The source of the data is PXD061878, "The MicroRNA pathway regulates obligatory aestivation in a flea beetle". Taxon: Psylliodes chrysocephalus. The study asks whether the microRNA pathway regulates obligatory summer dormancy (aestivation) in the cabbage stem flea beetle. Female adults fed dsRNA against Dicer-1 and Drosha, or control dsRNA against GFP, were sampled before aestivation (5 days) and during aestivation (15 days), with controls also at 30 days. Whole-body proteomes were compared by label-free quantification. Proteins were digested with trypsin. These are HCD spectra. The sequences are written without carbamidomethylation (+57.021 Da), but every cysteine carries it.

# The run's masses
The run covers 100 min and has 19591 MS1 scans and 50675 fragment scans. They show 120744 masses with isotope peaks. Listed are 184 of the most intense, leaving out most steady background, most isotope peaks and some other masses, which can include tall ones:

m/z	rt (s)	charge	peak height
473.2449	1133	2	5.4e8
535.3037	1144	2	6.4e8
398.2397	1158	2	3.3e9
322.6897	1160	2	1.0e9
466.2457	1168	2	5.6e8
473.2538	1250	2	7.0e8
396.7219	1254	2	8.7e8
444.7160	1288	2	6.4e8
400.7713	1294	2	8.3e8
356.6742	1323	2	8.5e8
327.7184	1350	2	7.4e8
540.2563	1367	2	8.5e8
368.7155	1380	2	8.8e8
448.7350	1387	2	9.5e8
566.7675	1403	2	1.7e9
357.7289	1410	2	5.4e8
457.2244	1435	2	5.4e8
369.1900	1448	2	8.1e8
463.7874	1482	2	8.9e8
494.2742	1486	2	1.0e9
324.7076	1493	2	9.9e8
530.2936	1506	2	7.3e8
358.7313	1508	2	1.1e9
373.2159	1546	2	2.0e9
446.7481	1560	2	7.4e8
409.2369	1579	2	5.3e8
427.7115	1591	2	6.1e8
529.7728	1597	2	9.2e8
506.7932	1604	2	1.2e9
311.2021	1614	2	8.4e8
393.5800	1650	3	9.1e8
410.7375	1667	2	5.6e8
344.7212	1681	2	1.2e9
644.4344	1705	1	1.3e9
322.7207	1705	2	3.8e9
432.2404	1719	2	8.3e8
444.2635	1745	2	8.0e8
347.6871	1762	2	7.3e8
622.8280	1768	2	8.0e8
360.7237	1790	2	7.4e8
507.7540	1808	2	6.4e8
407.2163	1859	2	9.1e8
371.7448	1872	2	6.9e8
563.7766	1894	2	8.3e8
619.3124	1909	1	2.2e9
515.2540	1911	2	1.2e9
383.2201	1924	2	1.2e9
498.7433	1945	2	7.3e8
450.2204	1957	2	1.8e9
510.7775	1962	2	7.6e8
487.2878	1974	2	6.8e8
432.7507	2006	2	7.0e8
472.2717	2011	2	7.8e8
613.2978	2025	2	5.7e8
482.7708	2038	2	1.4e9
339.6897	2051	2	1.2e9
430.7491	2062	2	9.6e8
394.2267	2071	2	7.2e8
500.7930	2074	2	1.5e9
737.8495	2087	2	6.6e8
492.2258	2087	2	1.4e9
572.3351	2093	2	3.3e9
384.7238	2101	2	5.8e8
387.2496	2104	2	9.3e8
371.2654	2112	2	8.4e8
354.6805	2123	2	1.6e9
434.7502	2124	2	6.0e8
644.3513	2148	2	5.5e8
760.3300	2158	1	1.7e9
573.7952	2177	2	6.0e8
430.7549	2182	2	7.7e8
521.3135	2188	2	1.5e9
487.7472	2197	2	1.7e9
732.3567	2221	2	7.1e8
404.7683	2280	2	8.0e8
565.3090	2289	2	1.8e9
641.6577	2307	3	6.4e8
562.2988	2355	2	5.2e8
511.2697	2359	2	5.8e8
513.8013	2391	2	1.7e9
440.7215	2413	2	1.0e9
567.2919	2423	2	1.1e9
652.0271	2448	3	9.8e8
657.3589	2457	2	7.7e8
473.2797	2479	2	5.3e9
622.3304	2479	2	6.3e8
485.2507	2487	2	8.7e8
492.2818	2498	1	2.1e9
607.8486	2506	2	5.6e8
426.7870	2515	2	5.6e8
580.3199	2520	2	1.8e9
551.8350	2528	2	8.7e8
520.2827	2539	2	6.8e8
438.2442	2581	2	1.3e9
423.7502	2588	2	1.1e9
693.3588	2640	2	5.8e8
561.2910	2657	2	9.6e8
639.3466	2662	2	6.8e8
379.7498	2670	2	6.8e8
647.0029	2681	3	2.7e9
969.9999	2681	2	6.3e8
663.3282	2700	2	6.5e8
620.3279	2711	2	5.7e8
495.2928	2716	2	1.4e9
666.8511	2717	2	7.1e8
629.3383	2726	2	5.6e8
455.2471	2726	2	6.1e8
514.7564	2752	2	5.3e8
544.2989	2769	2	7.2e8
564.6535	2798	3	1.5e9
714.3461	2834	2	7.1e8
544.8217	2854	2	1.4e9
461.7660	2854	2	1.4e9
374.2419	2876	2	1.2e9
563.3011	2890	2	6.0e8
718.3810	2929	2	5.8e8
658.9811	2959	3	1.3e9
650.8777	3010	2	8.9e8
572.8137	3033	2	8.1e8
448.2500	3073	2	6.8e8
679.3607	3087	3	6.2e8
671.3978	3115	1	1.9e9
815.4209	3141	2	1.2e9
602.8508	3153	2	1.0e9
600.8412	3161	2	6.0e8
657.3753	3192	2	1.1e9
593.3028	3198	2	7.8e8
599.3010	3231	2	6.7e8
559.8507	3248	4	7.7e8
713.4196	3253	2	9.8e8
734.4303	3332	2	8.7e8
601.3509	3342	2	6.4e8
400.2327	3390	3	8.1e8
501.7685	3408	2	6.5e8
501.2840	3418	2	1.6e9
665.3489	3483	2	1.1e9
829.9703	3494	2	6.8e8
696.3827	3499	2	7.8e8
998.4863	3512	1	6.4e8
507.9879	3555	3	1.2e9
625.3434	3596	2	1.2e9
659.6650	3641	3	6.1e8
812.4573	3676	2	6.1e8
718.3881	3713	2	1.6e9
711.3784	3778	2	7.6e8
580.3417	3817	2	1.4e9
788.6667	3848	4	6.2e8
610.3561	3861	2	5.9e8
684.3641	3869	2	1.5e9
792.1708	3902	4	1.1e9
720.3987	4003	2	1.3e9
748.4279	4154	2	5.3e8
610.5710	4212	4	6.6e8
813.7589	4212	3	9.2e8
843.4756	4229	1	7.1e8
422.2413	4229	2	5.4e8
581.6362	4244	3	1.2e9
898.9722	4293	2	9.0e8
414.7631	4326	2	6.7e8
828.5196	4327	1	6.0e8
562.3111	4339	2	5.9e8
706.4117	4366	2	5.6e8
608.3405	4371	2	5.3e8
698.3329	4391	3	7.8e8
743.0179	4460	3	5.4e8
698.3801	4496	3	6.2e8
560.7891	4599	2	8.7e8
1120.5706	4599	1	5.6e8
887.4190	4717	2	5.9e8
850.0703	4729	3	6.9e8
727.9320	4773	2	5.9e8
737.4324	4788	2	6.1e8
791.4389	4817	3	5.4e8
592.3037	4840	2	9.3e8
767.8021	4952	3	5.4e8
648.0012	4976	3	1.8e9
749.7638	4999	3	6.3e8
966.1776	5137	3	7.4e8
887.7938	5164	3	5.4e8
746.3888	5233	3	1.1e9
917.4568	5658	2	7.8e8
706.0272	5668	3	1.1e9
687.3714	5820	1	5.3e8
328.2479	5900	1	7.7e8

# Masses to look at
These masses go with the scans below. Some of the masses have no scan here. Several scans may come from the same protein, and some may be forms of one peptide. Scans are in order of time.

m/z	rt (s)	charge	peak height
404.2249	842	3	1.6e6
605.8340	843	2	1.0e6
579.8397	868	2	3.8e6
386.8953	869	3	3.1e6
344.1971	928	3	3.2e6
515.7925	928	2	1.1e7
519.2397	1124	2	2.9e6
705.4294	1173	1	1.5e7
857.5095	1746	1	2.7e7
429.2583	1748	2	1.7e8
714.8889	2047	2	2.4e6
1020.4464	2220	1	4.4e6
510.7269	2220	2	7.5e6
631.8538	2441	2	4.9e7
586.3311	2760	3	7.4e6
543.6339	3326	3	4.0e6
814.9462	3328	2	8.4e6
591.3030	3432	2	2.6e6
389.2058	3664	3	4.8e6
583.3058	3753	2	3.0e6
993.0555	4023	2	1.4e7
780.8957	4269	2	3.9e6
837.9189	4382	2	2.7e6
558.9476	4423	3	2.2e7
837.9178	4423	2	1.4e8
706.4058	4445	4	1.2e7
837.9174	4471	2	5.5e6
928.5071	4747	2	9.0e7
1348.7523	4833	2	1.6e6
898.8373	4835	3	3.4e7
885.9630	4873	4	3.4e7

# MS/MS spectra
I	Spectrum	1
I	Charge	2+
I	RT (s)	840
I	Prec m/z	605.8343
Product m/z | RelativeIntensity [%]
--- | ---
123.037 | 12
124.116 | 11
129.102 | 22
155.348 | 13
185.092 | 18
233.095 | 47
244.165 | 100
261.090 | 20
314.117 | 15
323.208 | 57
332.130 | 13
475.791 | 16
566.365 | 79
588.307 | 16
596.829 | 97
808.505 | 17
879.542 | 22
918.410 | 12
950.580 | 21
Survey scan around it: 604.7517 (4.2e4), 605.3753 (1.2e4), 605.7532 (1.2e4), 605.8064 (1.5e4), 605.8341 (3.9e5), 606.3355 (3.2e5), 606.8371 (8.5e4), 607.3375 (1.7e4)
Candidate sequences:
#1 EMAANKPPKPK (probable, 95%)
Source protein: Uncharacterized protein (PSYICH_LOCUS10994, A0A9P0D3R4)
Identified fragments: y_2 = 244.165, prec-H2O^2 = 596.829, y_5 = 566.365, KPP internal = 323.208, a_2 = 233.095, y_1-H2O = 129.102, y_8 = 879.542, y_9 = 950.580, b_2 = 261.090, y_7 = 808.505, y_9^2 = 475.791, b_3-H2O = 314.117, b_3 = 332.130

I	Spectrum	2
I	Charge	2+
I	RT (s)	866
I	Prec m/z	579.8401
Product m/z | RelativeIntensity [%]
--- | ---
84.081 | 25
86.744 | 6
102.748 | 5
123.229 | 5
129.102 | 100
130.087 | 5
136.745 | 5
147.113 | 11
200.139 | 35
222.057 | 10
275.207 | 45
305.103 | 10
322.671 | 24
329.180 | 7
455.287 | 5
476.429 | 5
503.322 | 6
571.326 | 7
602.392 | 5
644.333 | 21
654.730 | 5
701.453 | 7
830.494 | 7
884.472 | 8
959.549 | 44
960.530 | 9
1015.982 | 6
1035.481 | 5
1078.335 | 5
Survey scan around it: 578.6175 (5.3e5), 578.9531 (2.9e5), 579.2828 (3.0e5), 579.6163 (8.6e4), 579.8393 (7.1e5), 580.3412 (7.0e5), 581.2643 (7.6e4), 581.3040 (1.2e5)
Candidate sequences:
#1 AKEEVVIDKK (confident, 99%)
Source protein: Uncharacterized protein (PSYICH_LOCUS10994, A0A9P0D3R4)
Identified fragments: y_1-H2O = 129.102, y_2 = 275.207, y_8 = 959.549, b_2 = 200.139, imm(K-NH3) = 84.081, y_1 = 147.113, b_8 = 884.472, prec-NH3^2 = 571.326, y_7 = 830.494, b_3 = 329.180, y_6 = 701.453, y_4 = 503.322, y_5 = 602.392, y_1-NH3 = 130.087

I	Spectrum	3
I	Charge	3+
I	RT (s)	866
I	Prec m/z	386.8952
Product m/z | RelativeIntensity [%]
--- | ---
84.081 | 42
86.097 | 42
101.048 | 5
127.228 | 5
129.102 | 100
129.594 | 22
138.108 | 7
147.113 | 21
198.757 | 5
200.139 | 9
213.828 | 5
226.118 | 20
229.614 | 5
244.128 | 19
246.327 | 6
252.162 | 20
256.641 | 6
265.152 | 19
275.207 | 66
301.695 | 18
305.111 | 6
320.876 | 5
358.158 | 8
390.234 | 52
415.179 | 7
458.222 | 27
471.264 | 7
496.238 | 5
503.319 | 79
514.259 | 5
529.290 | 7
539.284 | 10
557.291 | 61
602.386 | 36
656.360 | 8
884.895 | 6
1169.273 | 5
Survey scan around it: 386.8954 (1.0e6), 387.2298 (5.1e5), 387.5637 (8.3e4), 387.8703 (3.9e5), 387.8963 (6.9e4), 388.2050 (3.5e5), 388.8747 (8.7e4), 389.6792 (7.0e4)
The same neutral mass as scan 2, in a different charge state and at about the same time. The peaks in common include scan 2's b_2, y_1, y_2, y_4 and y_5.
Candidate sequences:
#1 AKEEVVIDKK (confident, 99%)
Source protein: Uncharacterized protein (PSYICH_LOCUS10994, A0A9P0D3R4)
Identified fragments: y_1-H2O = 129.102, y_4 = 503.319, y_2 = 275.207, b_5 = 557.291, y_3 = 390.234, imm(K-NH3) = 84.081, imm(L/I) = 86.097, y_5 = 602.386, b_4 = 458.222, y_2-NH3^2 = 129.594, y_1 = 147.113, y_4^2 = 252.162, DK internal = 244.128, y_5^2 = 301.695, b_5-H2O = 539.284, b_2 = 200.139, EEV internal = 358.158, b_6 = 656.360, y_2^2 = 138.108, y_8-H2O^2 = 471.264, b_4^2 = 229.614

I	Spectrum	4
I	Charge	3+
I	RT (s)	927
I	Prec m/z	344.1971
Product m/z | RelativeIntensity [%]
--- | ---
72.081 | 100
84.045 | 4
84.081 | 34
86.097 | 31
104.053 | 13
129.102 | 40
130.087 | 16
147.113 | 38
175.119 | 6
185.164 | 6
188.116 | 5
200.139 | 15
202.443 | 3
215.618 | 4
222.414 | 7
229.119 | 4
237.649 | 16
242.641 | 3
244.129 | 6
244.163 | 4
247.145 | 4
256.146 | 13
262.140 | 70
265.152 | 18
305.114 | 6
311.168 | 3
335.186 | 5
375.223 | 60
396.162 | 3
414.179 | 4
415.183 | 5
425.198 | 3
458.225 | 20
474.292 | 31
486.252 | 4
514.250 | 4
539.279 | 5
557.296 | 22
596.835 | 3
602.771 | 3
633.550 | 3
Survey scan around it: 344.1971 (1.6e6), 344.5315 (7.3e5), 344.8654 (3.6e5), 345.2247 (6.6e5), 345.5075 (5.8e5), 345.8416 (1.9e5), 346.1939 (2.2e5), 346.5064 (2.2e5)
Relative to scan 3, this peptide measures about 128.09 Da lighter. Shared peaks include scan 3's b_2, b_4, b_5 and y_1. Moved by the same mass, divided by the ion's charge: that scan's y_3 to 262.140 (y_2 here), y_4 to 375.223 (y_3 here), y_4^2 to 188.116 (y_3^2 here), y_5 to 474.292 (y_4 here), y_5^2 to 237.649 (y_4^2 here).
Candidate sequences:
#1 AKEEVVIDK (confident, 99%)
Source protein: Uncharacterized protein (PSYICH_LOCUS10994, A0A9P0D3R4)
Identified fragments: imm(V) = 72.081, y_2 = 262.140, y_3 = 375.223, y_1-H2O = 129.102, y_1 = 147.113, imm(K-NH3) = 84.081, y_4 = 474.292, imm(L/I) = 86.097, b_5 = 557.296, b_4 = 458.225, y_1-NH3 = 130.087, y_4^2 = 237.649, b_2 = 200.139, y_2-H2O = 244.129, b_5-H2O = 539.279, y_3^2 = 188.116, EV internal = 229.119, imm(E-H2O) = 84.045, KEEV internal = 486.252, b_3-H2O = 311.168

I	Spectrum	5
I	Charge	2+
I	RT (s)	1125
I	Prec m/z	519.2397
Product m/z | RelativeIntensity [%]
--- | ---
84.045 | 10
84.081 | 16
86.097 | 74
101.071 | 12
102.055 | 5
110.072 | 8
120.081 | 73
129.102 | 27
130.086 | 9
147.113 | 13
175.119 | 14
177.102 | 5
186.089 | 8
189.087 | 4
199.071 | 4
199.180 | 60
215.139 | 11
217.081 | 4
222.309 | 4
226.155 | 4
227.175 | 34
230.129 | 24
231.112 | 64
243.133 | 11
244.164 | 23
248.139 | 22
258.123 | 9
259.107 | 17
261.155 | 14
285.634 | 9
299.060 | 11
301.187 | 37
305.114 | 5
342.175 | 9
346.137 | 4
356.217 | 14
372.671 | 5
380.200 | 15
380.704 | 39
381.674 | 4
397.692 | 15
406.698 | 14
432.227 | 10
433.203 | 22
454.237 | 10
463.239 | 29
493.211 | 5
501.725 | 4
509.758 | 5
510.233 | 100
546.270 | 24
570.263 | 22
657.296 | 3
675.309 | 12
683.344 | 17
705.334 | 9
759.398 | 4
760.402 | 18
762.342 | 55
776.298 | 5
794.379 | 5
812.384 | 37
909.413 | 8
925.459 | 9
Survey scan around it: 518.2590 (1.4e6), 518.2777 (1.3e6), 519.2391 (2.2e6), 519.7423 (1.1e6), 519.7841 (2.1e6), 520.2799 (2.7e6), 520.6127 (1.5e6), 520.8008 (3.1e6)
Candidate sequences:
#1 QFSENMGPK (confident, 99%)
Source protein: Uncharacterized protein (PSYICH_LOCUS10994, A0A9P0D3R4)
Identified fragments: prec-H2O^2 = 510.233, imm(F) = 120.081, y_7 = 762.342, y_3 = 301.187, y_1-H2O = 129.102, y_5 = 546.270, y_2 = 244.164, a_2 = 248.139, b_2-NH3 = 259.107, imm(K-NH3) = 84.081, y_1 = 147.113, y_6 = 675.309, a_1 = 101.071, imm(E-H2O) = 84.045, y_4 = 432.227, b_2-H2O = 258.123, y_1-NH3 = 130.086, y_8 = 909.413, b_7-H2O = 776.298, imm(E) = 102.055, y_7-H2O^2 = 372.671, b_3-NH3 = 346.137, y_7^2 = 381.674, y_2-H2O = 226.155, y_6-H2O = 657.296

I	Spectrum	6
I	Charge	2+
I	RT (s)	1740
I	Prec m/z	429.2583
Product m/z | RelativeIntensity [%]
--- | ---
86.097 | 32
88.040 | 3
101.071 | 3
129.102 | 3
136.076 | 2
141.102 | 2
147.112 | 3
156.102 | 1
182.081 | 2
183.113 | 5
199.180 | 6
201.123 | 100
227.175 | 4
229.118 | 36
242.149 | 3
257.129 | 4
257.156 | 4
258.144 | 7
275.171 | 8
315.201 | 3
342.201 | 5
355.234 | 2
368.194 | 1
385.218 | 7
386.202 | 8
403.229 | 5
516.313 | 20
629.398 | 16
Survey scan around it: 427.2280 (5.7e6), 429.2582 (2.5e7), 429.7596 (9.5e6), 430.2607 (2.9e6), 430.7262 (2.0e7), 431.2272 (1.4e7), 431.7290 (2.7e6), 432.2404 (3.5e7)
Candidate sequences:
#1 DLLLQQK (confident, 99%)
Source protein: Uncharacterized protein (PSYICH_LOCUS10994, A0A9P0D3R4)
Identified fragments: a_2 = 201.123, b_2 = 229.118, imm(L/I) = 86.097, y_4 = 516.313, y_5 = 629.398, y_2 = 275.171, y_3-NH3 = 386.202, y_2-NH3 = 258.144, y_3-H2O = 385.218, LL-CO internal = 199.180, y_3 = 403.229, b_3 = 342.201, LL internal = 227.175, y_5^2 = 315.201, y_1 = 147.112, LQ internal = 242.149, y_1-H2O = 129.102, a_1 = 88.040, imm(Q) = 101.071, LLQ internal = 355.234

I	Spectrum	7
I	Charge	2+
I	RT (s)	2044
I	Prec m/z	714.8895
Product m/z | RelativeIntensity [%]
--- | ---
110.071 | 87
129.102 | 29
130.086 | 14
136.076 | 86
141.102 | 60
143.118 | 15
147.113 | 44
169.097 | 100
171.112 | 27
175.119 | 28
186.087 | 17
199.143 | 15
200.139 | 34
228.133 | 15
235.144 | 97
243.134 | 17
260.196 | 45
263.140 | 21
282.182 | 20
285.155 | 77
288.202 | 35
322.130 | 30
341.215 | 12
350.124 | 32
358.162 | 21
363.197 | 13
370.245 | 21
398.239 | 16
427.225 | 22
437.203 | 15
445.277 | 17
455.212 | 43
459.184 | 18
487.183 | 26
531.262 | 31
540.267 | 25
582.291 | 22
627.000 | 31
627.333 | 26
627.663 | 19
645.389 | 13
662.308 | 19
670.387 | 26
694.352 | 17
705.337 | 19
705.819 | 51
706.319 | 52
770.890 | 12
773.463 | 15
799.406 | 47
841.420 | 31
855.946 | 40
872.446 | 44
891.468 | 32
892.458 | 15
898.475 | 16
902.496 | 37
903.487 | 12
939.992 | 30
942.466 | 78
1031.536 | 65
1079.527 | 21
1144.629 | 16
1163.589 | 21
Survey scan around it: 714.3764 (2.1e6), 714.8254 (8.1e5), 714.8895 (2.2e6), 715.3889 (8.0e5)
Candidate sequences:
#1 VANIEEQTVNAIK (confident, 99%)
Source protein: Uncharacterized protein (PSYICH_LOCUS10994, A0A9P0D3R4)
Identified fragments: b_3 = 285.155, y_9 = 1031.536, y_2 = 260.196, y_1 = 147.113, y_8 = 902.496, y_1-H2O = 129.102, b_2 = 171.112, a_4 = 370.245, y_4 = 445.277, b_4 = 398.239, y_10 = 1144.629, a_2 = 143.118, y_1-NH3 = 130.086, y_6 = 645.389

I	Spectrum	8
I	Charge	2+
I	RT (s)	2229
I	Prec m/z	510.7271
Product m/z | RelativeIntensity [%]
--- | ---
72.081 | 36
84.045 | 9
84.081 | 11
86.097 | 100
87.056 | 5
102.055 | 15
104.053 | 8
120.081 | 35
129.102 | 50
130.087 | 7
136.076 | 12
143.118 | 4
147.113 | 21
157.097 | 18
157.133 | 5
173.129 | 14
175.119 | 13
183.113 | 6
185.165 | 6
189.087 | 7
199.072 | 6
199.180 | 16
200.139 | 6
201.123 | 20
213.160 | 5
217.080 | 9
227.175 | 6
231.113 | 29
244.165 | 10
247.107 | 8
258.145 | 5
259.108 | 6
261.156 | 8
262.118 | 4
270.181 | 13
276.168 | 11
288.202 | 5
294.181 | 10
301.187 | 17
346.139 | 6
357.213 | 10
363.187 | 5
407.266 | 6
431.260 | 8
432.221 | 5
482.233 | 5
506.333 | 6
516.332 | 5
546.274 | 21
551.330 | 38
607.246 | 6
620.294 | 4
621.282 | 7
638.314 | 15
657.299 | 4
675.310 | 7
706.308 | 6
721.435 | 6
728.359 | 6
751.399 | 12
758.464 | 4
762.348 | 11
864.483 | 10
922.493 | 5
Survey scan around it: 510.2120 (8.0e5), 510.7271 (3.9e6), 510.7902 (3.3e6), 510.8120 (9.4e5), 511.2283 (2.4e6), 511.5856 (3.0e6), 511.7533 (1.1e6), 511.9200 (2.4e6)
Against scan 5, the neutral mass is about 17.03 Da lighter. Recurring here: that scan's y_1, y_2, y_3, y_4, y_5, y_6 and y_7.
Candidate sequences:
#1 [-17.0265]-QFSENMGPK (confident, 99%)
Source protein: Uncharacterized protein (PSYICH_LOCUS10994, A0A9P0D3R4)
Identified fragments: y_1-H2O = 129.102, imm(F) = 120.081, a_2 = 231.113, y_1 = 147.113, y_5 = 546.274, y_3 = 301.187, imm(E) = 102.055, imm(K-NH3) = 84.081, y_7 = 762.348, y_2 = 244.165, a_1 = 84.045, imm(M) = 104.053, y_1-NH3 = 130.087, y_6 = 675.310, b_3 = 346.139, b_2 = 259.108, y_4 = 432.221, imm(N) = 87.056, y_6-H2O = 657.299

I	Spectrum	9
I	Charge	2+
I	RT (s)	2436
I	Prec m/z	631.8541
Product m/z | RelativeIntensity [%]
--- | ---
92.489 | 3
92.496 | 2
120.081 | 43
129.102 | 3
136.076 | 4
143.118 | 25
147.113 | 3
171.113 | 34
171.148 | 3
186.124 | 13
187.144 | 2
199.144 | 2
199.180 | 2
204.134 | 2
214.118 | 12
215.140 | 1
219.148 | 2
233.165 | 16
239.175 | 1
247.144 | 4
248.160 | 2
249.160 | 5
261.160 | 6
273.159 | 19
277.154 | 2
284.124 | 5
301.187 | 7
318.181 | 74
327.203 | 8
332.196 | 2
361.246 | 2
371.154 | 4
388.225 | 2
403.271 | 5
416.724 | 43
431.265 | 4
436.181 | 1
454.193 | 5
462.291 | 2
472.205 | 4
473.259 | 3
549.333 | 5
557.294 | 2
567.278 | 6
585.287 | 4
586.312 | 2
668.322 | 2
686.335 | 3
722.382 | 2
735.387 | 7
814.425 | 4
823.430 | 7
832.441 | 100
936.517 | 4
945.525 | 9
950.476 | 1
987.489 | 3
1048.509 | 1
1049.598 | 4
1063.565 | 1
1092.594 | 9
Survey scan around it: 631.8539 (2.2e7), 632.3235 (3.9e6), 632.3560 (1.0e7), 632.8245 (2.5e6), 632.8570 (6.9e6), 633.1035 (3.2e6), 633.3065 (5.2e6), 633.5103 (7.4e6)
Candidate sequences:
#1 AVFLPGESTITK (confident, 99%)
Source protein: Uncharacterized protein (PSYICH_LOCUS10994, A0A9P0D3R4)
Identified fragments: y_8 = 832.441, b_3 = 318.181, imm(F) = 120.081, y_8^2 = 416.724, b_2 = 171.113, a_2 = 143.118, FL-CO internal = 233.165, y_10 = 1092.594, y_9 = 945.525, y_7 = 735.387, FL internal = 261.160, PGE internal = 284.124, a_4 = 403.271, PGESTI internal = 585.287, PGEST internal = 472.205, b_4 = 431.265, y_8-H2O = 814.425, PGES internal = 371.154, VF internal = 247.144, y_1 = 147.113, y_1-H2O = 129.102, y_2 = 248.160, y_4 = 462.291, TI-CO internal = 187.144, VF-CO internal = 219.148, y_3 = 361.246, TI internal = 215.140

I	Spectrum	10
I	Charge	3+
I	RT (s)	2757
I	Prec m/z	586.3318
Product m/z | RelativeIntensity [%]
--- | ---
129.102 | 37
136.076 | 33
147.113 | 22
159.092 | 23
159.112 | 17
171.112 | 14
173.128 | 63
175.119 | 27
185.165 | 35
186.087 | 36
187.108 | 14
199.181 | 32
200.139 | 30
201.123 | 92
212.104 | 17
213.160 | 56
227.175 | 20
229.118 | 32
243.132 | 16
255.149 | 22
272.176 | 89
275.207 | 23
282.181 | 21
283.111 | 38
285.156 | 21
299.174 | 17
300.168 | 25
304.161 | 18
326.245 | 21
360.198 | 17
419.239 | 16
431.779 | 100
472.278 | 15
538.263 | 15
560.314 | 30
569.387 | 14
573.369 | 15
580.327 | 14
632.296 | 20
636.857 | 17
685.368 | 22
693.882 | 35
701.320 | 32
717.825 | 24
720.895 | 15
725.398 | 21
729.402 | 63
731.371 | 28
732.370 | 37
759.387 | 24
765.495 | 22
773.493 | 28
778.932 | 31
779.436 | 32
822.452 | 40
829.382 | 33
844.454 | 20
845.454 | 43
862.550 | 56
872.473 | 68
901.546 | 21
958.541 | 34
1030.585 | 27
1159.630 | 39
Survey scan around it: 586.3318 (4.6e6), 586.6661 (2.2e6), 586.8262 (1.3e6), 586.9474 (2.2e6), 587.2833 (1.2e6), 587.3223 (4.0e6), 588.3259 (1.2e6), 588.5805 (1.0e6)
Candidate sequences:
#1 LSVANIEEQTVNAIKK (confident, 99%)
Source protein: Uncharacterized protein (PSYICH_LOCUS10994, A0A9P0D3R4)
Identified fragments: b_2 = 201.123, a_2 = 173.128, y_13^2 = 729.402, y_15^2 = 822.452, y_10 = 1159.630, y_1-H2O = 129.102, y_12^2 = 693.882, y_14^2 M+1 = 779.436, y_14^2 = 778.932, y_7 = 773.493, y_9 = 1030.585, y_2 = 275.207, y_1 = 147.113, y_12-NH3^2 = 685.368, b_3-H2O = 282.181, VAN internal = 285.156, y_8 = 901.546, y_11^2 = 636.857, ANI internal = 299.174, y_5 = 573.369, y_13-NH3^2 = 720.895
Probable co-eluting peptide: VLILVVNDER (2+, m/z 585.35): y_1 = 175.119, b_2 = 213.160, y_2 = 304.161, b_3 = 326.245, y_5 = 632.296, y_6 = 731.371, y_7 = 844.454

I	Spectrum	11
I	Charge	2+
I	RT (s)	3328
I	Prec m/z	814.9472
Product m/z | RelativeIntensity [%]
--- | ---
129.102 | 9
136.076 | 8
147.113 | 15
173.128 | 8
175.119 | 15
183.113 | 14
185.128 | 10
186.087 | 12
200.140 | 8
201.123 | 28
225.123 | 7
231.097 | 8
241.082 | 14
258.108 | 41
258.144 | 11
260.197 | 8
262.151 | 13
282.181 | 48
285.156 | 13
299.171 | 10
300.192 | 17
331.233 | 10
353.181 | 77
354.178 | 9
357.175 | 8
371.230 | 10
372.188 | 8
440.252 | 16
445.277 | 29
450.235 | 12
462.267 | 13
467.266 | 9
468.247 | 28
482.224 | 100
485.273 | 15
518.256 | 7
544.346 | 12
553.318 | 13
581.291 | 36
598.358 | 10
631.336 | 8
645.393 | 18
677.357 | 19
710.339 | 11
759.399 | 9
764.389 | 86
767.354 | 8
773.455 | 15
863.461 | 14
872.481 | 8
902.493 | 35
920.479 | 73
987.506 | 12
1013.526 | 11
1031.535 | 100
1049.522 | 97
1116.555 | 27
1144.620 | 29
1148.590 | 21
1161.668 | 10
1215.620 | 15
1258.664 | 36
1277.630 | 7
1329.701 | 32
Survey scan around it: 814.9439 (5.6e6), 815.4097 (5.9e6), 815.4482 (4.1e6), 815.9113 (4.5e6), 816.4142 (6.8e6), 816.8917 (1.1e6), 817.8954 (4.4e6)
Compared with scan 10, the neutral mass is about 128.09 Da lighter. The peaks in common include scan 10's b_2 and y_1. Shifted by that mass: scan 10's y_5 to 445.277 (y_4 here), y_7 to 645.393 (y_6 here), y_8 to 773.455 (y_7 here), y_9 to 902.493 (y_8 here), y_10 to 1031.535 (y_9 here).
Candidate sequences:
#1 LSVANIEEQTVNAIK (confident, 99%)
Source protein: Uncharacterized protein (PSYICH_LOCUS10994, A0A9P0D3R4)
Identified fragments: y_9 = 1031.535, b_3-H2O = 282.181, y_11 = 1258.664, y_8 = 902.493, y_12 = 1329.701, y_4 = 445.277, y_10 = 1144.620, b_2 = 201.123, b_5-NH3 = 468.247, y_6 = 645.393, b_3 = 300.192, y_1 = 147.113, y_7 = 773.455, b_5 = 485.273, b_2-H2O = 183.113, VAN internal = 285.156, y_5 = 544.346, y_9-H2O = 1013.526, SVA internal = 258.144, b_4 = 371.230, y_3 = 331.233, ANI internal = 299.171, b_6 = 598.358, b_5-H2O = 467.266, y_1-H2O = 129.102, SVAN internal = 372.188, a_2 = 173.128, y_2 = 260.197, NIE internal = 357.175
Probable co-eluting peptide: LATEVEDLQLEVDR (2+, m/z 815.42): y_1 = 175.119, b_2 = 185.128, y_4 = 518.256, y_6 = 759.399, y_7 = 872.481, y_8 = 987.506, y_9 = 1116.555, y_10 = 1215.620

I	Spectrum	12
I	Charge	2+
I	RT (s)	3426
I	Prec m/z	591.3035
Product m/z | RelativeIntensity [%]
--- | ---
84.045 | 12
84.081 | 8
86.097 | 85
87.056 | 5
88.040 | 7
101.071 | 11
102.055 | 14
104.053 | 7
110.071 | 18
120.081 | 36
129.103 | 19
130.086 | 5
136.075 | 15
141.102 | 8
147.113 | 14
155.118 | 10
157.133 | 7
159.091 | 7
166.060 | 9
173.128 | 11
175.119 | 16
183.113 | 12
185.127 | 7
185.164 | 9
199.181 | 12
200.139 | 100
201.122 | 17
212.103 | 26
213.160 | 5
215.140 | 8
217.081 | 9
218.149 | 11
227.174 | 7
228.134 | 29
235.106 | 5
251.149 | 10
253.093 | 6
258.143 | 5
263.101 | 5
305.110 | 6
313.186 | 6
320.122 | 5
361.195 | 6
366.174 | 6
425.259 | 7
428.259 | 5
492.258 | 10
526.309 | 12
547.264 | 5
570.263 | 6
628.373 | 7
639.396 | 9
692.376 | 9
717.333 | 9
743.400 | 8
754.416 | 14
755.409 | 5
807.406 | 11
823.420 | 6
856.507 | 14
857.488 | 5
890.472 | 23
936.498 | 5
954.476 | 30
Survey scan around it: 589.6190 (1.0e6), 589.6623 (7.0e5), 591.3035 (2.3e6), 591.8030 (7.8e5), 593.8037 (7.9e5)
Candidate sequences:
#1 NIFDTVGIM[+15.9949]R (confident, 98%)
Source protein: Uncharacterized protein (PSYICH_LOCUS10994, A0A9P0D3R4)
Identified fragments: a_2 = 200.139, imm(L/I) = 86.097, imm(F) = 120.081, y_8 = 954.476, b_2 = 228.134, y_8-CH4SO = 890.472, TV internal = 201.122, y_1 = 175.119, TV-H2O internal = 183.113, y_7 = 807.406, TV-CO internal = 173.128, y_4 = 492.258, DT internal = 217.081, y_6 = 692.376, y_7-CH4SO = 743.400, imm(D) = 88.040, imm(M) = 104.053, y_4-CH4SO = 428.259, a_1 = 87.056, FD internal = 263.101, FD-CO internal = 235.106, TVG internal = 258.143

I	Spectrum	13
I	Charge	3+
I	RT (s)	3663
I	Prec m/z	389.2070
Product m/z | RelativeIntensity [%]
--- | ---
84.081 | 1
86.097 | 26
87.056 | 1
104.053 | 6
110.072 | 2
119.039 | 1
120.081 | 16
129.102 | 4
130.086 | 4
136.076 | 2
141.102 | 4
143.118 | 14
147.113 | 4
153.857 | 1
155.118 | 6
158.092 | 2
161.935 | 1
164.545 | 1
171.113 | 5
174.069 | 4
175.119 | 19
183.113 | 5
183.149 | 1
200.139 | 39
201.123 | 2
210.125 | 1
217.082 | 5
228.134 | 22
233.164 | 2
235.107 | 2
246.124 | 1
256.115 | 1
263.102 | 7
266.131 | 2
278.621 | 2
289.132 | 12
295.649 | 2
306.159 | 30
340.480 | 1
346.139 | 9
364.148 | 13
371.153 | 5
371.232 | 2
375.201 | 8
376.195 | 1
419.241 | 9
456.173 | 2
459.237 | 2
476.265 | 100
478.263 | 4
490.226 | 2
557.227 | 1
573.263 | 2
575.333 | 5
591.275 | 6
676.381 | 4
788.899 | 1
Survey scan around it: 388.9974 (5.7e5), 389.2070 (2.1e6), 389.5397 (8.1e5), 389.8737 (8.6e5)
Compared with scan 12, the neutral mass is about 15.99 Da lighter. The peaks in common include scan 12's b_2 and y_1. Shifted by that mass: scan 12's y_4 to 476.265, y_6 to 676.381.
Candidate sequences:
#1 NIFDTVGIMR (confident, 99%)
Source protein: Uncharacterized protein (PSYICH_LOCUS10994, A0A9P0D3R4)
Identified fragments: y_4 = 476.265, a_2 = 200.139, y_2 = 306.159, imm(L/I) = 86.097, b_2 = 228.134, y_1 = 175.119, imm(F) = 120.081, GI-CO internal = 143.118, FDT internal = 364.148, y_2-NH3 = 289.132, FDT-H2O internal = 346.139, y_3 = 419.241, b_3 = 375.201, FD internal = 263.102, imm(M) = 104.053, b_5 = 591.275, TV-H2O internal = 183.113, GI internal = 171.113, y_5 = 575.333, DT internal = 217.082, y_6 = 676.381, y_1-NH3 = 158.092, FD-CO internal = 235.107, TV internal = 201.123, y_4-NH3 = 459.237, b_4 = 490.226, b_5-H2O = 573.263, y_3^2 = 210.125, a_1 = 87.056

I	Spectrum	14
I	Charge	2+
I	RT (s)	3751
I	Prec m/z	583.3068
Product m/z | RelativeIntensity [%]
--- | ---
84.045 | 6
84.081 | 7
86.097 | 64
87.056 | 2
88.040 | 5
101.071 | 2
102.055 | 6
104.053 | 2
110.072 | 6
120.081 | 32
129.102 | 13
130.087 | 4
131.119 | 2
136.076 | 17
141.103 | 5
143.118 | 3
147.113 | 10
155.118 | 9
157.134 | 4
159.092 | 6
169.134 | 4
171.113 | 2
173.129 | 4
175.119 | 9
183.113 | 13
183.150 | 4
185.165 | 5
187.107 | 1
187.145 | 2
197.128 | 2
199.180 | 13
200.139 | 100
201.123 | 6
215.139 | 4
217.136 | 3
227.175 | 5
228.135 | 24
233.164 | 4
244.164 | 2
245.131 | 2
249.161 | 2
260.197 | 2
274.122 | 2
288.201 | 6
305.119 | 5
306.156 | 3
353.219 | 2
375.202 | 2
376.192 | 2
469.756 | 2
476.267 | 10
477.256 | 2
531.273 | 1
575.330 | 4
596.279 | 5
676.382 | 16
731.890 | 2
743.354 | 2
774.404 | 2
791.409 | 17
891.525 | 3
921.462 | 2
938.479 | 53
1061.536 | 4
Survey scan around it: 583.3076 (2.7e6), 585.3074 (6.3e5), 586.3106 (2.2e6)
Same neutral mass as scan 13, at another charge. Recurring here: scan 13's b_2, b_3, y_1, y_2, y_4, y_5 and y_6.
Candidate sequences:
#1 NIFDTVGIMR (confident, 99%)
Source protein: Uncharacterized protein (PSYICH_LOCUS10994, A0A9P0D3R4)
Identified fragments: a_2 = 200.139, imm(L/I) = 86.097, y_8 = 938.479, imm(F) = 120.081, b_2 = 228.135, y_7 = 791.409, y_6 = 676.382, TV-H2O internal = 183.113, y_4 = 476.267, y_1 = 175.119, TV internal = 201.123, imm(D) = 88.040, y_5 = 575.330, TV-CO internal = 173.129, IM-CO internal = 217.136, GI-CO internal = 143.118, y_2 = 306.156, b_3 = 375.202, a_1 = 87.056, imm(M) = 104.053, GI internal = 171.113, IM internal = 245.131

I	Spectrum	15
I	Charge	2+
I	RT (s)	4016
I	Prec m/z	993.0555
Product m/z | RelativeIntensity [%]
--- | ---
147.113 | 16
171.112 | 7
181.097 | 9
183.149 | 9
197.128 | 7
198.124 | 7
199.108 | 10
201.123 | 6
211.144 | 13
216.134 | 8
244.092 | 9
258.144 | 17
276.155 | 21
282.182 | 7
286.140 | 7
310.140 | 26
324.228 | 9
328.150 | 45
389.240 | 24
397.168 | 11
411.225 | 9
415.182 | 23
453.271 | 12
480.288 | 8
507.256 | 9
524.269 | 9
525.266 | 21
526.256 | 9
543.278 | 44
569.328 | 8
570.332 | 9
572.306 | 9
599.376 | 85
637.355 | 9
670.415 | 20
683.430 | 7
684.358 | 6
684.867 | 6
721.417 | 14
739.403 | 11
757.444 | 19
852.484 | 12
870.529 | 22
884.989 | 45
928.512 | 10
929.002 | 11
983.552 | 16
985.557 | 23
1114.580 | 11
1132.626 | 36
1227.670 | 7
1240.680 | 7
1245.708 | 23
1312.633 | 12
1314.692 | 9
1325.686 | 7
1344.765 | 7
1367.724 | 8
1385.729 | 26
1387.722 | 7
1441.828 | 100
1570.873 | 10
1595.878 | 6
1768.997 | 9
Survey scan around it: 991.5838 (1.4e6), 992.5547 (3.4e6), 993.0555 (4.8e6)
Candidate sequences:
#1 KSPTEPVLFDLSAPLLEK isolated at M+1 (confident, 99%)
Source protein: Uncharacterized protein (PSYICH_LOCUS10994, A0A9P0D3R4)
Identified fragments: y_13 = 1441.828, y_5 = 599.376, PTE internal = 328.150, y_16^2 = 884.989, b_5 = 543.278, y_10 = 1132.626, PTE-H2O internal = 310.140, b_13 = 1385.729, y_3 = 389.240, y_9 = 985.557, SPTE internal = 415.182, y_11 = 1245.708, y_8 = 870.529, y_2 = 276.155, b_5-H2O = 525.266, y_6 = 670.415, y_7 = 757.444, y_2-H2O = 258.144, prec-H2O^2 = 983.552, y_1 = 147.113, y_13^2 = 721.417, PL internal = 211.144, b_8 = 852.484, PLLE internal = 453.271, b_10 = 1114.580, b_7 = 739.403, y_14 = 1570.873, b_2-NH3 = 199.108, y_17^2 = 928.512, b_12 = 1314.692, b_5-NH3 = 526.256, PTEPV internal = 524.269, PTEPVL internal = 637.355, PVLFD internal = 572.306, PLL internal = 324.228, PL-CO internal = 183.149, b_2 = 216.134, b_13-H2O = 1367.724, SPT internal = 286.140, b_11 = 1227.670, PV internal = 197.128, y_12 = 1344.765, b_2-H2O = 198.124, APL internal = 282.182, b_13-H2O^2 = 684.358, b_15 = 1595.878, LS internal = 201.123

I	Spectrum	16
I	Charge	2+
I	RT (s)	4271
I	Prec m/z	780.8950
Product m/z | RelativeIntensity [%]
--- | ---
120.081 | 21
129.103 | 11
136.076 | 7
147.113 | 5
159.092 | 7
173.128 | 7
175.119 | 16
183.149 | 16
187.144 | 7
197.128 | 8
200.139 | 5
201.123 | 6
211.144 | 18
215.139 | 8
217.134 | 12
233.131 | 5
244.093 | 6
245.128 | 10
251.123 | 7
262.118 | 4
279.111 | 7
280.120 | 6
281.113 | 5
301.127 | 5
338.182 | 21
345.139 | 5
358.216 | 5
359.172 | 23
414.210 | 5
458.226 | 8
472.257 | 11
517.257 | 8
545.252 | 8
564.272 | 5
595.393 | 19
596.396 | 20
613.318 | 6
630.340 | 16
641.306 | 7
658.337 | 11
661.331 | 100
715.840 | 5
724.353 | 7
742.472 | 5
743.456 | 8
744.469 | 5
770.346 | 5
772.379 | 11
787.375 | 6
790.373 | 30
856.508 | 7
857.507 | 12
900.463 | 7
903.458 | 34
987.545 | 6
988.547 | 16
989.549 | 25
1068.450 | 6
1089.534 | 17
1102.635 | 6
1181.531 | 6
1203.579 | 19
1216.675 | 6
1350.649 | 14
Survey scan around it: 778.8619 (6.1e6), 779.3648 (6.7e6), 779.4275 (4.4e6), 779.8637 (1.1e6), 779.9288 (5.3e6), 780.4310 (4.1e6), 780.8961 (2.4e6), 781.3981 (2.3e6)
Candidate sequences:
#1 LPFNWLEPPEYR (confident, 99%)
Source protein: Uncharacterized protein (PSYICH_LOCUS10994, A0A9P0D3R4)
Identified fragments: y_5 = 661.331, y_7 = 903.458, y_6 = 790.373, PFN internal = 359.172, y_2 = 338.182, imm(F) = 120.081, y_9 = 1203.579, b_2 = 211.144, y_8 = 1089.534, a_2 = 183.149, a_5 = 630.340, y_1 = 175.119, y_10 = 1350.649, PF-CO internal = 217.134, b_4 = 472.257, b_5 = 658.337, prec-NH3^2 = 772.379, PF internal = 245.128, PFNW internal = 545.252, y_11^2 = 724.353, b_5-NH3 = 641.306, imm(W) = 159.092, b_7 = 900.463, imm(Y) = 136.076, PFNWLE internal = 787.375, b_3 = 358.216, y_11-NH3^2 = 715.840, NW internal = 301.127, y_4 = 564.272, FN internal = 262.118

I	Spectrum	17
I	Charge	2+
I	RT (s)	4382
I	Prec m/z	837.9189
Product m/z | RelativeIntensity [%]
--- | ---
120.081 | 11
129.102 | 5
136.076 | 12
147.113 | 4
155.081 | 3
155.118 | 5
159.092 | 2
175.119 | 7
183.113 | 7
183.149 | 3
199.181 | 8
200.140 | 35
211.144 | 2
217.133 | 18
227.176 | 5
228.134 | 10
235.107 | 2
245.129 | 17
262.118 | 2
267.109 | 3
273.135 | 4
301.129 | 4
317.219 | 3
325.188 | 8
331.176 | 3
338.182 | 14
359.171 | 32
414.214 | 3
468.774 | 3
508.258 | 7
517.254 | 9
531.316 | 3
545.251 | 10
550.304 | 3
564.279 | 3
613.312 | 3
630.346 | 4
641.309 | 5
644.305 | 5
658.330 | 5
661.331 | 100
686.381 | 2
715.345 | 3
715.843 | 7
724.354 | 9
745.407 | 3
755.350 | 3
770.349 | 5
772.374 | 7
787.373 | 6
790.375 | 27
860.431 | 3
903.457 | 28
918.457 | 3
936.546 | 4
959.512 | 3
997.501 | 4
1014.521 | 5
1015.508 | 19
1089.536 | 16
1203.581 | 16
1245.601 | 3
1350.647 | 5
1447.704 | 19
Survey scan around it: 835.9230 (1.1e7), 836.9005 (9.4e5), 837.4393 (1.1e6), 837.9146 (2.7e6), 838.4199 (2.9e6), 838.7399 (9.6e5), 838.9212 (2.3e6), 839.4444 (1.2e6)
Relative to scan 16, this peptide measures about 114.05 Da heavier. Shared peaks include that scan's y_4, y_5, y_6, y_7, y_8, y_9, y_10 and y_11^2. Moved by the same mass: that scan's b_2 to 325.188 (b_3 here), b_5 to 772.374 (b_6 here).
Candidate sequences:
#1 NLPFNWLEPPEYR (confident, 99%)
Source protein: Uncharacterized protein (PSYICH_LOCUS10994, A0A9P0D3R4)
Identified fragments: y_5 = 661.331, a_2 = 200.140, PFN internal = 359.171, y_7 = 903.457, y_6 = 790.375, y_11 = 1447.704, PF-CO internal = 217.133, PF internal = 245.129, y_8 = 1089.536, y_9 = 1203.581, y_2 = 338.182, imm(Y) = 136.076, imm(F) = 120.081, PFNW internal = 545.251, b_2 = 228.134, y_11^2 = 724.354, b_3 = 325.188, y_1 = 175.119, b_6 = 772.374, y_11-NH3^2 = 715.843, PFNWLE internal = 787.373, y_10 = 1350.647, PFNWL internal = 658.330, y_5-NH3 = 644.305, NW-CO internal = 273.135, NW internal = 301.129, y_4 = 564.279, NWL internal = 414.214, LP-CO internal = 183.149, y_11-H2O^2 = 715.345, b_6-NH3 = 755.350, FN internal = 262.118, LP internal = 211.144, imm(W) = 159.092

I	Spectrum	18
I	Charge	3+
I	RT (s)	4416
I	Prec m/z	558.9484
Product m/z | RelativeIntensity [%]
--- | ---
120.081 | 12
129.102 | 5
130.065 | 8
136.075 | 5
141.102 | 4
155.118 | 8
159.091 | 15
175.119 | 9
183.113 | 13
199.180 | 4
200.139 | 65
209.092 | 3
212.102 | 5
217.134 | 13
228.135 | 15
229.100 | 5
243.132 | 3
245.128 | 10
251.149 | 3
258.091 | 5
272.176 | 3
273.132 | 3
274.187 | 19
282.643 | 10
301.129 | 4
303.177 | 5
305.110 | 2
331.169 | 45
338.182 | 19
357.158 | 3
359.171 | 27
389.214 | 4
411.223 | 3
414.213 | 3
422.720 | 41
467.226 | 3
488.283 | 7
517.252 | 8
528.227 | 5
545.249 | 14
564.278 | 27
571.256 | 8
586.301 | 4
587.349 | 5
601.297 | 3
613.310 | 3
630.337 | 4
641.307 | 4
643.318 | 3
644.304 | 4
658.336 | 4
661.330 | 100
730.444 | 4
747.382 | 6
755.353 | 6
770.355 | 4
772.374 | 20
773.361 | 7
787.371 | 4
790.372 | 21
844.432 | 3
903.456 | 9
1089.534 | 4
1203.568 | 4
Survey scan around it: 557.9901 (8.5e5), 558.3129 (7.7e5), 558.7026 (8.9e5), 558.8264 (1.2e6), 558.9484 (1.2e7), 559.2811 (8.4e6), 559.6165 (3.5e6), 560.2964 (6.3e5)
Same neutral mass as scan 17, at another charge. Shared peaks include scan 17's b_6, y_1, y_2, y_4, y_5, y_6, y_7 and y_8.
Candidate sequences:
#1 NLPFNWLEPPEYR (confident, 99%)
Source protein: Uncharacterized protein (PSYICH_LOCUS10994, A0A9P0D3R4)
Identified fragments: y_5 = 661.330, a_2 = 200.139, y_5^2 = 331.169, PFN internal = 359.171, y_4 = 564.278, y_6 = 790.372, b_6 = 772.374, y_2 = 338.182, imm(W) = 159.091, b_2 = 228.135, PFNW internal = 545.249, PF-CO internal = 217.134, imm(F) = 120.081, PF internal = 245.128, y_4^2 = 282.643, y_1 = 175.119, y_7 = 903.456, b_6-NH3 = 755.353, imm(Y) = 136.075, y_5-NH3 = 644.304, NW internal = 301.129, PFNWL internal = 658.336, y_8 = 1089.534, b_5 = 586.301, NWL internal = 414.213, y_5-H2O = 643.318, y_3 = 467.226, LE internal = 243.132

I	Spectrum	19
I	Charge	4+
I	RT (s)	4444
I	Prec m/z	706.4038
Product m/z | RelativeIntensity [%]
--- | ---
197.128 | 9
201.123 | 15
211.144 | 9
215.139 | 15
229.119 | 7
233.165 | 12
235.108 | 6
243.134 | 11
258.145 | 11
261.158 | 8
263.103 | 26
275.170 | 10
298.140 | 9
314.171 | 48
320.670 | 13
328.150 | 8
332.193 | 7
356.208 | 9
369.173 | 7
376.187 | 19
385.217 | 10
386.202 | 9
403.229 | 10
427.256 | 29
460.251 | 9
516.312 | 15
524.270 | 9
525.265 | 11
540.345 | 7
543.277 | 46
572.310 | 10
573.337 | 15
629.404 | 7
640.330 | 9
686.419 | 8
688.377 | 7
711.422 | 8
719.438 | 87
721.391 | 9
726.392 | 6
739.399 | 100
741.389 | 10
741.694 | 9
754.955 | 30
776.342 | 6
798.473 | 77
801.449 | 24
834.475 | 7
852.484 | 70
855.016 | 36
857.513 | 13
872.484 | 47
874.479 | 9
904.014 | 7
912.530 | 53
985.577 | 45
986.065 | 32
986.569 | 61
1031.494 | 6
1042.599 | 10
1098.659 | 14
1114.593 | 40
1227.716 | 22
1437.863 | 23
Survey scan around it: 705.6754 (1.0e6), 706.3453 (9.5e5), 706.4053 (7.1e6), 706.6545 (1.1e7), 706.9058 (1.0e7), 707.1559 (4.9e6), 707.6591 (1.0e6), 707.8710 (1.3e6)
Compared with scan 6, this peptide measures about 1965.08 Da heavier. Recurring here: scan 6's y_2, y_3, y_4 and y_5.
Candidate sequences:
#1 KSPTEPVLFDLSAPLLEKDLLLQQK (confident, 99%)
Source protein: Uncharacterized protein (PSYICH_LOCUS10994, A0A9P0D3R4)
Identified fragments: b_7 = 739.399, y_12^2 = 719.438, y_14^2 = 798.473, b_8 = 852.484, y_17^2 M+1 = 986.569, y_16^2 = 912.530, b_5 = 543.277, b_10 = 1114.593, y_15^2 = 855.016, y_17^2 = 986.065, y_13^2 = 754.955, FD internal = 263.103, y_12 = 1437.863, y_10 = 1227.716, LFD internal = 376.187, LE-CO internal = 215.139, LS internal = 201.123, y_4 = 516.312, b_6^2 = 320.670, y_7 = 857.513, LF-CO internal = 233.165, y_2-NH3 = 258.145, LE internal = 243.134, b_5-H2O = 525.265, y_2 = 275.170, y_18^2 = 1042.599, PVLFD internal = 572.310, y_3-H2O = 385.217, y_3 = 403.229, b_7-H2O = 721.391, PTEPV internal = 524.270, PV internal = 197.128, y_3-NH3 = 386.202, PL internal = 211.144, b_6 = 640.330, LF internal = 261.158, PTE internal = 328.150, y_16-NH3^2 = 904.014, y_5 = 629.404, DL internal = 229.119, b_8-H2O = 834.475, FD-CO internal = 235.108
Probable co-eluting peptide: AIEILADIIQNAK (2+, m/z 706.41): b_3 = 314.171, y_3 = 332.193, b_4 = 427.256, y_4 = 460.251, y_5 = 573.337, y_6 = 686.419, y_7 = 801.449, y_8 = 872.484, y_10 = 1098.659

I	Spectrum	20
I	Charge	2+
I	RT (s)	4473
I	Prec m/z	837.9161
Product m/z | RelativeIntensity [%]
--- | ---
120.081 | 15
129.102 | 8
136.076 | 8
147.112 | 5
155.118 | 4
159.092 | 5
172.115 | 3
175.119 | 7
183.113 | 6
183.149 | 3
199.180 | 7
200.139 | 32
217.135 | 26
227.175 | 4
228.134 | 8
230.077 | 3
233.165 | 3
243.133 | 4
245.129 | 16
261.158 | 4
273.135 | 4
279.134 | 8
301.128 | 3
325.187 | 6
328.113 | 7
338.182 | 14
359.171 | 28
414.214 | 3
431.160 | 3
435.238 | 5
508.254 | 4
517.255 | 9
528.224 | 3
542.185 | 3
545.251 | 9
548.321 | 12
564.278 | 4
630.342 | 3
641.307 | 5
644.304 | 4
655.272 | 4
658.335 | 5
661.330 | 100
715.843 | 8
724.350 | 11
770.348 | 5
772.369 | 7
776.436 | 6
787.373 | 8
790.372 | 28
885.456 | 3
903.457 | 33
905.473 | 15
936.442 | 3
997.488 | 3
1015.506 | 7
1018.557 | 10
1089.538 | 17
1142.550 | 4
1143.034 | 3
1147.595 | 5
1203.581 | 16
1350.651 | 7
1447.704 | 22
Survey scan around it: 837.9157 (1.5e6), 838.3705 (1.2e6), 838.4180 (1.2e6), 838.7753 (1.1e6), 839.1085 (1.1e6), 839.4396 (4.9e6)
The same precursor as scan 17, but 2 min later. The peaks in common include that scan's y_5, y_6, y_7, y_8, y_9, y_10, y_11 and y_11^2.
Candidate sequences:
#1 NLPFNWLEPPEYR (confident, 99%)
Source protein: Uncharacterized protein (PSYICH_LOCUS10994, A0A9P0D3R4)
Identified fragments: y_5 = 661.330, y_7 = 903.457, a_2 = 200.139, PFN internal = 359.171, y_6 = 790.372, PF-CO internal = 217.135, y_11 = 1447.704, y_8 = 1089.538, y_9 = 1203.581, PF internal = 245.129, imm(F) = 120.081, y_2 = 338.182, y_11^2 = 724.350, PFNW internal = 545.251, imm(Y) = 136.076, PFNWLE internal = 787.373, y_11-NH3^2 = 715.843, b_2 = 228.134, y_10 = 1350.651, b_6 = 772.369, y_1 = 175.119, b_3 = 325.187, imm(W) = 159.092, PFNWL internal = 658.335, y_5-NH3 = 644.304, LE internal = 243.133, y_4 = 564.278, NW-CO internal = 273.135, NWL internal = 414.214, b_8-NH3 = 997.488, NW internal = 301.128, b_7 = 885.456

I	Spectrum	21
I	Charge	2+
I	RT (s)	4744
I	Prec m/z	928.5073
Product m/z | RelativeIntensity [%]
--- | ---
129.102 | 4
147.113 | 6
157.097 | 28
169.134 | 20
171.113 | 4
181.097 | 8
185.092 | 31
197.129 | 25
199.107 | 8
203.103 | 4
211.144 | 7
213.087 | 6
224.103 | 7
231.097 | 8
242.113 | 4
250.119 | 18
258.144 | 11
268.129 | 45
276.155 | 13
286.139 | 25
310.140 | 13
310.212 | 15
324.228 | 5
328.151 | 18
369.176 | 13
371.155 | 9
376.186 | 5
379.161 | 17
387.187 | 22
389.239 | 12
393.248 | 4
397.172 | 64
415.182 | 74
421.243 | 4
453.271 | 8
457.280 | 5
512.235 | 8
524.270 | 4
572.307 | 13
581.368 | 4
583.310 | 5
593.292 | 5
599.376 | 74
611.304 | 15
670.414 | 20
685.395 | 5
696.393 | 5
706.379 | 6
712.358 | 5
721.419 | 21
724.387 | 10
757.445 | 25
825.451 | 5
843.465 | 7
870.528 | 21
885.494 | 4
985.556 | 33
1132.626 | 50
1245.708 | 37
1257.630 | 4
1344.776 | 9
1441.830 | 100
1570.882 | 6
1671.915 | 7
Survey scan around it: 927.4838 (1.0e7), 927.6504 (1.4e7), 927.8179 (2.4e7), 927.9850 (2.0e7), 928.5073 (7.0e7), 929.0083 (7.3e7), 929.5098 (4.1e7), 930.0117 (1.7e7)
Candidate sequences:
#1 SPTEPVLFDLSAPLLEK (confident, 99%)
Source protein: Uncharacterized protein (PSYICH_LOCUS10994, A0A9P0D3R4)
Identified fragments: y_13 = 1441.830, y_5 = 599.376, b_4 = 415.182, b_4-H2O = 397.172, y_10 = 1132.626, b_3-H2O = 268.129, y_11 = 1245.708, y_9 = 985.556, b_2 = 185.092, a_2 = 157.097, PV internal = 197.129, y_7 = 757.445, b_3 = 286.139, a_4 = 387.187, y_13^2 = 721.419, y_8 = 870.528, y_6 = 670.414, PV-CO internal = 169.134, PTE internal = 328.151, PVL internal = 310.212, b_6 = 611.304, PTE-H2O internal = 310.140, PVLFD internal = 572.307, y_2 = 276.155, y_3 = 389.239, a_3 = 258.144, b_7 = 724.387, y_12 = 1344.776, PT-H2O internal = 181.097, PT internal = 199.107, PLLE internal = 453.271, TE internal = 231.097, b_5 = 512.235, y_15 = 1671.915, PL internal = 211.144, b_7-H2O = 706.379, y_1 = 147.113, y_14 = 1570.882, TE-H2O internal = 213.087, PVLF internal = 457.280, a_6 = 583.310, b_6-H2O = 593.292, a_7 = 696.393, PVLFDL internal = 685.395, PLL internal = 324.228, LFD internal = 376.186, TE-CO internal = 203.103, PT-CO internal = 171.113, y_1-H2O = 129.102, y_5-H2O = 581.368, b_12 = 1257.630, PTEPV internal = 524.270

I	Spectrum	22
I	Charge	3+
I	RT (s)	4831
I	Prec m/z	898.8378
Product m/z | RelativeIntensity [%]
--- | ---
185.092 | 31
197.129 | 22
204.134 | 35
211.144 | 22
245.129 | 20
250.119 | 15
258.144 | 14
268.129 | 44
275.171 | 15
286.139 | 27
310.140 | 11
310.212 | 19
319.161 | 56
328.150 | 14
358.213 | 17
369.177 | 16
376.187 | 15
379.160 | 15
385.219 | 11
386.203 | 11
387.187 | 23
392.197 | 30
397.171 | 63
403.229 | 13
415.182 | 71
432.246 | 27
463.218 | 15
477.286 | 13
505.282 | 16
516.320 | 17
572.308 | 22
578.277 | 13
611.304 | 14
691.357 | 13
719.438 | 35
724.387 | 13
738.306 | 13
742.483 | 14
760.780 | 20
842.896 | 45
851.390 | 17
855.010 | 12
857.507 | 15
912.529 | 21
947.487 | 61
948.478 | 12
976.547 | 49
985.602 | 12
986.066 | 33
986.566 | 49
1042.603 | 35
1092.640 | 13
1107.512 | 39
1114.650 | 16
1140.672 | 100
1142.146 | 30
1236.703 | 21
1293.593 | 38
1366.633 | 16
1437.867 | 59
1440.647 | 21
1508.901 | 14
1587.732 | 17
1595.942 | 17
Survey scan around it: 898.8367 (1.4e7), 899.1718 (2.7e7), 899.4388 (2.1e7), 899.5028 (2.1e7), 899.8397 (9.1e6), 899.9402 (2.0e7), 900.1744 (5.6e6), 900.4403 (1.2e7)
Compared with scan 19, the neutral mass is about 128.09 Da lighter. Shared peaks include scan 19's y_4, y_7, y_12, y_12^2, y_15^2, y_16^2, y_17^2 and y_18^2. Moved by the same mass: that scan's b_5 to 415.182 (b_4 here), b_7 to 611.304 (b_6 here), b_8 to 724.387 (b_7 here).
Candidate sequences:
#1 SPTEPVLFDLSAPLLEKDLLLQQK (confident, 99%)
Source protein: Uncharacterized protein (PSYICH_LOCUS10994, A0A9P0D3R4)
Identified fragments: y_20^2 = 1140.672, b_4 = 415.182, b_4-H2O = 397.171, y_12 = 1437.867, y_17^2 M+1 = 986.566, b_3-H2O = 268.129, y_12^2 = 719.438, y_18^2 = 1042.603, y_17^2 = 986.066, b_2 = 185.092, b_3 = 286.139, a_4 = 387.187, PVLFD internal = 572.308, PV internal = 197.129, PL internal = 211.144, y_16^2 = 912.529, PVL internal = 310.212, y_14 = 1595.942, y_4 = 516.320, y_9 = 1114.650, y_7 = 857.507, LFD internal = 376.187, FDLS internal = 463.218, y_2 = 275.171, a_3 = 258.144, b_6 = 611.304, PTE internal = 328.150, y_13 = 1508.901, y_6 = 742.483, b_7 = 724.387, y_3 = 403.229, y_8 = 985.602, y_15^2 = 855.010, PTE-H2O internal = 310.140, y_3-H2O = 385.219, y_3-NH3 = 386.203

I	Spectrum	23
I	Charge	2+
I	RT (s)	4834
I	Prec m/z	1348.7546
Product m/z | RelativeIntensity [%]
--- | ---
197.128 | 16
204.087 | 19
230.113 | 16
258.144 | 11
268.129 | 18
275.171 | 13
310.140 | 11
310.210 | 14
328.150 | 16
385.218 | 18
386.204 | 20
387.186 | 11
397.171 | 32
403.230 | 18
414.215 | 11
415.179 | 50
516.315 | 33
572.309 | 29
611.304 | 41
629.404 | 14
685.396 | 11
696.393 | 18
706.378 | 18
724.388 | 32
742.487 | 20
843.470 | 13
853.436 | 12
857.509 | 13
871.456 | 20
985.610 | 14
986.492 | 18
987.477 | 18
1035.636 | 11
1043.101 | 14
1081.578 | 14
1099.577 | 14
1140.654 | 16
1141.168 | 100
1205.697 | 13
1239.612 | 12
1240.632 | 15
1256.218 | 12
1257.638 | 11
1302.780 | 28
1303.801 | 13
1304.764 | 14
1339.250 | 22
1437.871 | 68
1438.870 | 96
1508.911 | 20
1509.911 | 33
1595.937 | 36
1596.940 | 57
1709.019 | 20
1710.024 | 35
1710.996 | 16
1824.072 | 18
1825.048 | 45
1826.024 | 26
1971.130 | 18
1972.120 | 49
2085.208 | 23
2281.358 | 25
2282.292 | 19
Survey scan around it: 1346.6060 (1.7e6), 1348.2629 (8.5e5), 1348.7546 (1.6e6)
Candidate sequences:
#1 SPTEPVLFDLSAPLLEKDLLLQQK isolated at M+2 (confident, 99%)
Source protein: Uncharacterized protein (PSYICH_LOCUS10994, A0A9P0D3R4)
Identified fragments: y_12 M+1 = 1438.870, y_12 = 1437.871, y_14 M+1 = 1596.940, b_4 = 415.179, y_17 M+1 = 1972.120, b_6 = 611.304, y_14 = 1595.937, y_15 M+1 = 1710.024, y_13 M+1 = 1509.911, y_4 = 516.315, b_4-H2O = 397.171, b_7 = 724.388, PVLFD internal = 572.309, prec-NH3^2 = 1339.250, y_6 = 742.487, y_3-NH3 = 386.204, y_15 = 1709.019, b_8 = 871.456, y_13 = 1508.911, b_7-H2O = 706.378, y_3 = 403.230, y_17 = 1971.130, a_7 = 696.393, y_3-H2O = 385.218, b_9 = 986.492, y_16 = 1824.072, b_3-H2O = 268.129, PTE internal = 328.150, y_20^2 = 1140.654, PV internal = 197.128, PVL internal = 310.210, y_8 = 985.610, y_5 = 629.404, b_10 = 1099.577, b_20-NH3^2 = 1081.578, y_2 = 275.171, y_7 = 857.509, b_8-H2O = 853.436, b_12-H2O = 1239.612, PTE-H2O internal = 310.140, a_4 = 387.186, a_3 = 258.144, b_12 = 1257.638, PVLFDL internal = 685.396

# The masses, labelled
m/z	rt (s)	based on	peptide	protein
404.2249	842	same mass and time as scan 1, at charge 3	EMAANKPPKPK	Uncharacterized protein (A0A9P0D3R4)
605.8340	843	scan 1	EMAANKPPKPK	Uncharacterized protein (A0A9P0D3R4)
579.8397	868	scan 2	AKEEVVIDKK	Uncharacterized protein (A0A9P0D3R4)
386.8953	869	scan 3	AKEEVVIDKK	Uncharacterized protein (A0A9P0D3R4)
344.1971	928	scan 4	AKEEVVIDK	Uncharacterized protein (A0A9P0D3R4)
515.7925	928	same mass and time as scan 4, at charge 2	AKEEVVIDK	Uncharacterized protein (A0A9P0D3R4)
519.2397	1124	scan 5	QFSENMGPK	Uncharacterized protein (A0A9P0D3R4)
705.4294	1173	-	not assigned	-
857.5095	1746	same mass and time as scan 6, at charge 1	DLLLQQK	Uncharacterized protein (A0A9P0D3R4)
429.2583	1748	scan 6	DLLLQQK	Uncharacterized protein (A0A9P0D3R4)
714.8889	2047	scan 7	VANIEEQTVNAIK	Uncharacterized protein (A0A9P0D3R4)
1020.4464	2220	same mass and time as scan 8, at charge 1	[-17.0265]-QFSENMGPK	Uncharacterized protein (A0A9P0D3R4)
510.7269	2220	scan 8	[-17.0265]-QFSENMGPK	Uncharacterized protein (A0A9P0D3R4)
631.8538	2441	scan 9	AVFLPGESTITK	Uncharacterized protein (A0A9P0D3R4)
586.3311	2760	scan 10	LSVANIEEQTVNAIKK	Uncharacterized protein (A0A9P0D3R4)
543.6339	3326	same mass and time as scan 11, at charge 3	LSVANIEEQTVNAIK	Uncharacterized protein (A0A9P0D3R4)
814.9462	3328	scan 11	LSVANIEEQTVNAIK	Uncharacterized protein (A0A9P0D3R4)
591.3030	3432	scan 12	NIFDTVGIM[+15.9949]R	Uncharacterized protein (A0A9P0D3R4)
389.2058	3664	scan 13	NIFDTVGIMR	Uncharacterized protein (A0A9P0D3R4)
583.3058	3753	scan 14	NIFDTVGIMR	Uncharacterized protein (A0A9P0D3R4)
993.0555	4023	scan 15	KSPTEPVLFDLSAPLLEK isolated at M+1	Uncharacterized protein (A0A9P0D3R4)
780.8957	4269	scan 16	LPFNWLEPPEYR	Uncharacterized protein (A0A9P0D3R4)
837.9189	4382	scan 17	NLPFNWLEPPEYR	Uncharacterized protein (A0A9P0D3R4)
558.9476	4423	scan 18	NLPFNWLEPPEYR	Uncharacterized protein (A0A9P0D3R4)
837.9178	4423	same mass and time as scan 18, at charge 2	NLPFNWLEPPEYR	Uncharacterized protein (A0A9P0D3R4)
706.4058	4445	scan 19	KSPTEPVLFDLSAPLLEKDLLLQQK	Uncharacterized protein (A0A9P0D3R4)
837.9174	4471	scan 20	NLPFNWLEPPEYR	Uncharacterized protein (A0A9P0D3R4)
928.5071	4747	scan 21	SPTEPVLFDLSAPLLEK	Uncharacterized protein (A0A9P0D3R4)
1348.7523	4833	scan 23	SPTEPVLFDLSAPLLEKDLLLQQK isolated at M+2	Uncharacterized protein (A0A9P0D3R4)
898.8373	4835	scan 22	SPTEPVLFDLSAPLLEKDLLLQQK	Uncharacterized protein (A0A9P0D3R4)
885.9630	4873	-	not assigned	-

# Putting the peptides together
- Scans 1, 2, 3, 4, 5, 6, 7, 8, 9, 10, 11, 12, 13, 14, 15, 16, 17, 18, 19, 20, 21, 22 and 23: 16 peptides of Uncharacterized protein (PSYICH_LOCUS10994, A0A9P0D3R4). These scans cover residues 400-411, 479-487, 500-539, 550-559, 569-579 and 618-640 of its 648 residues.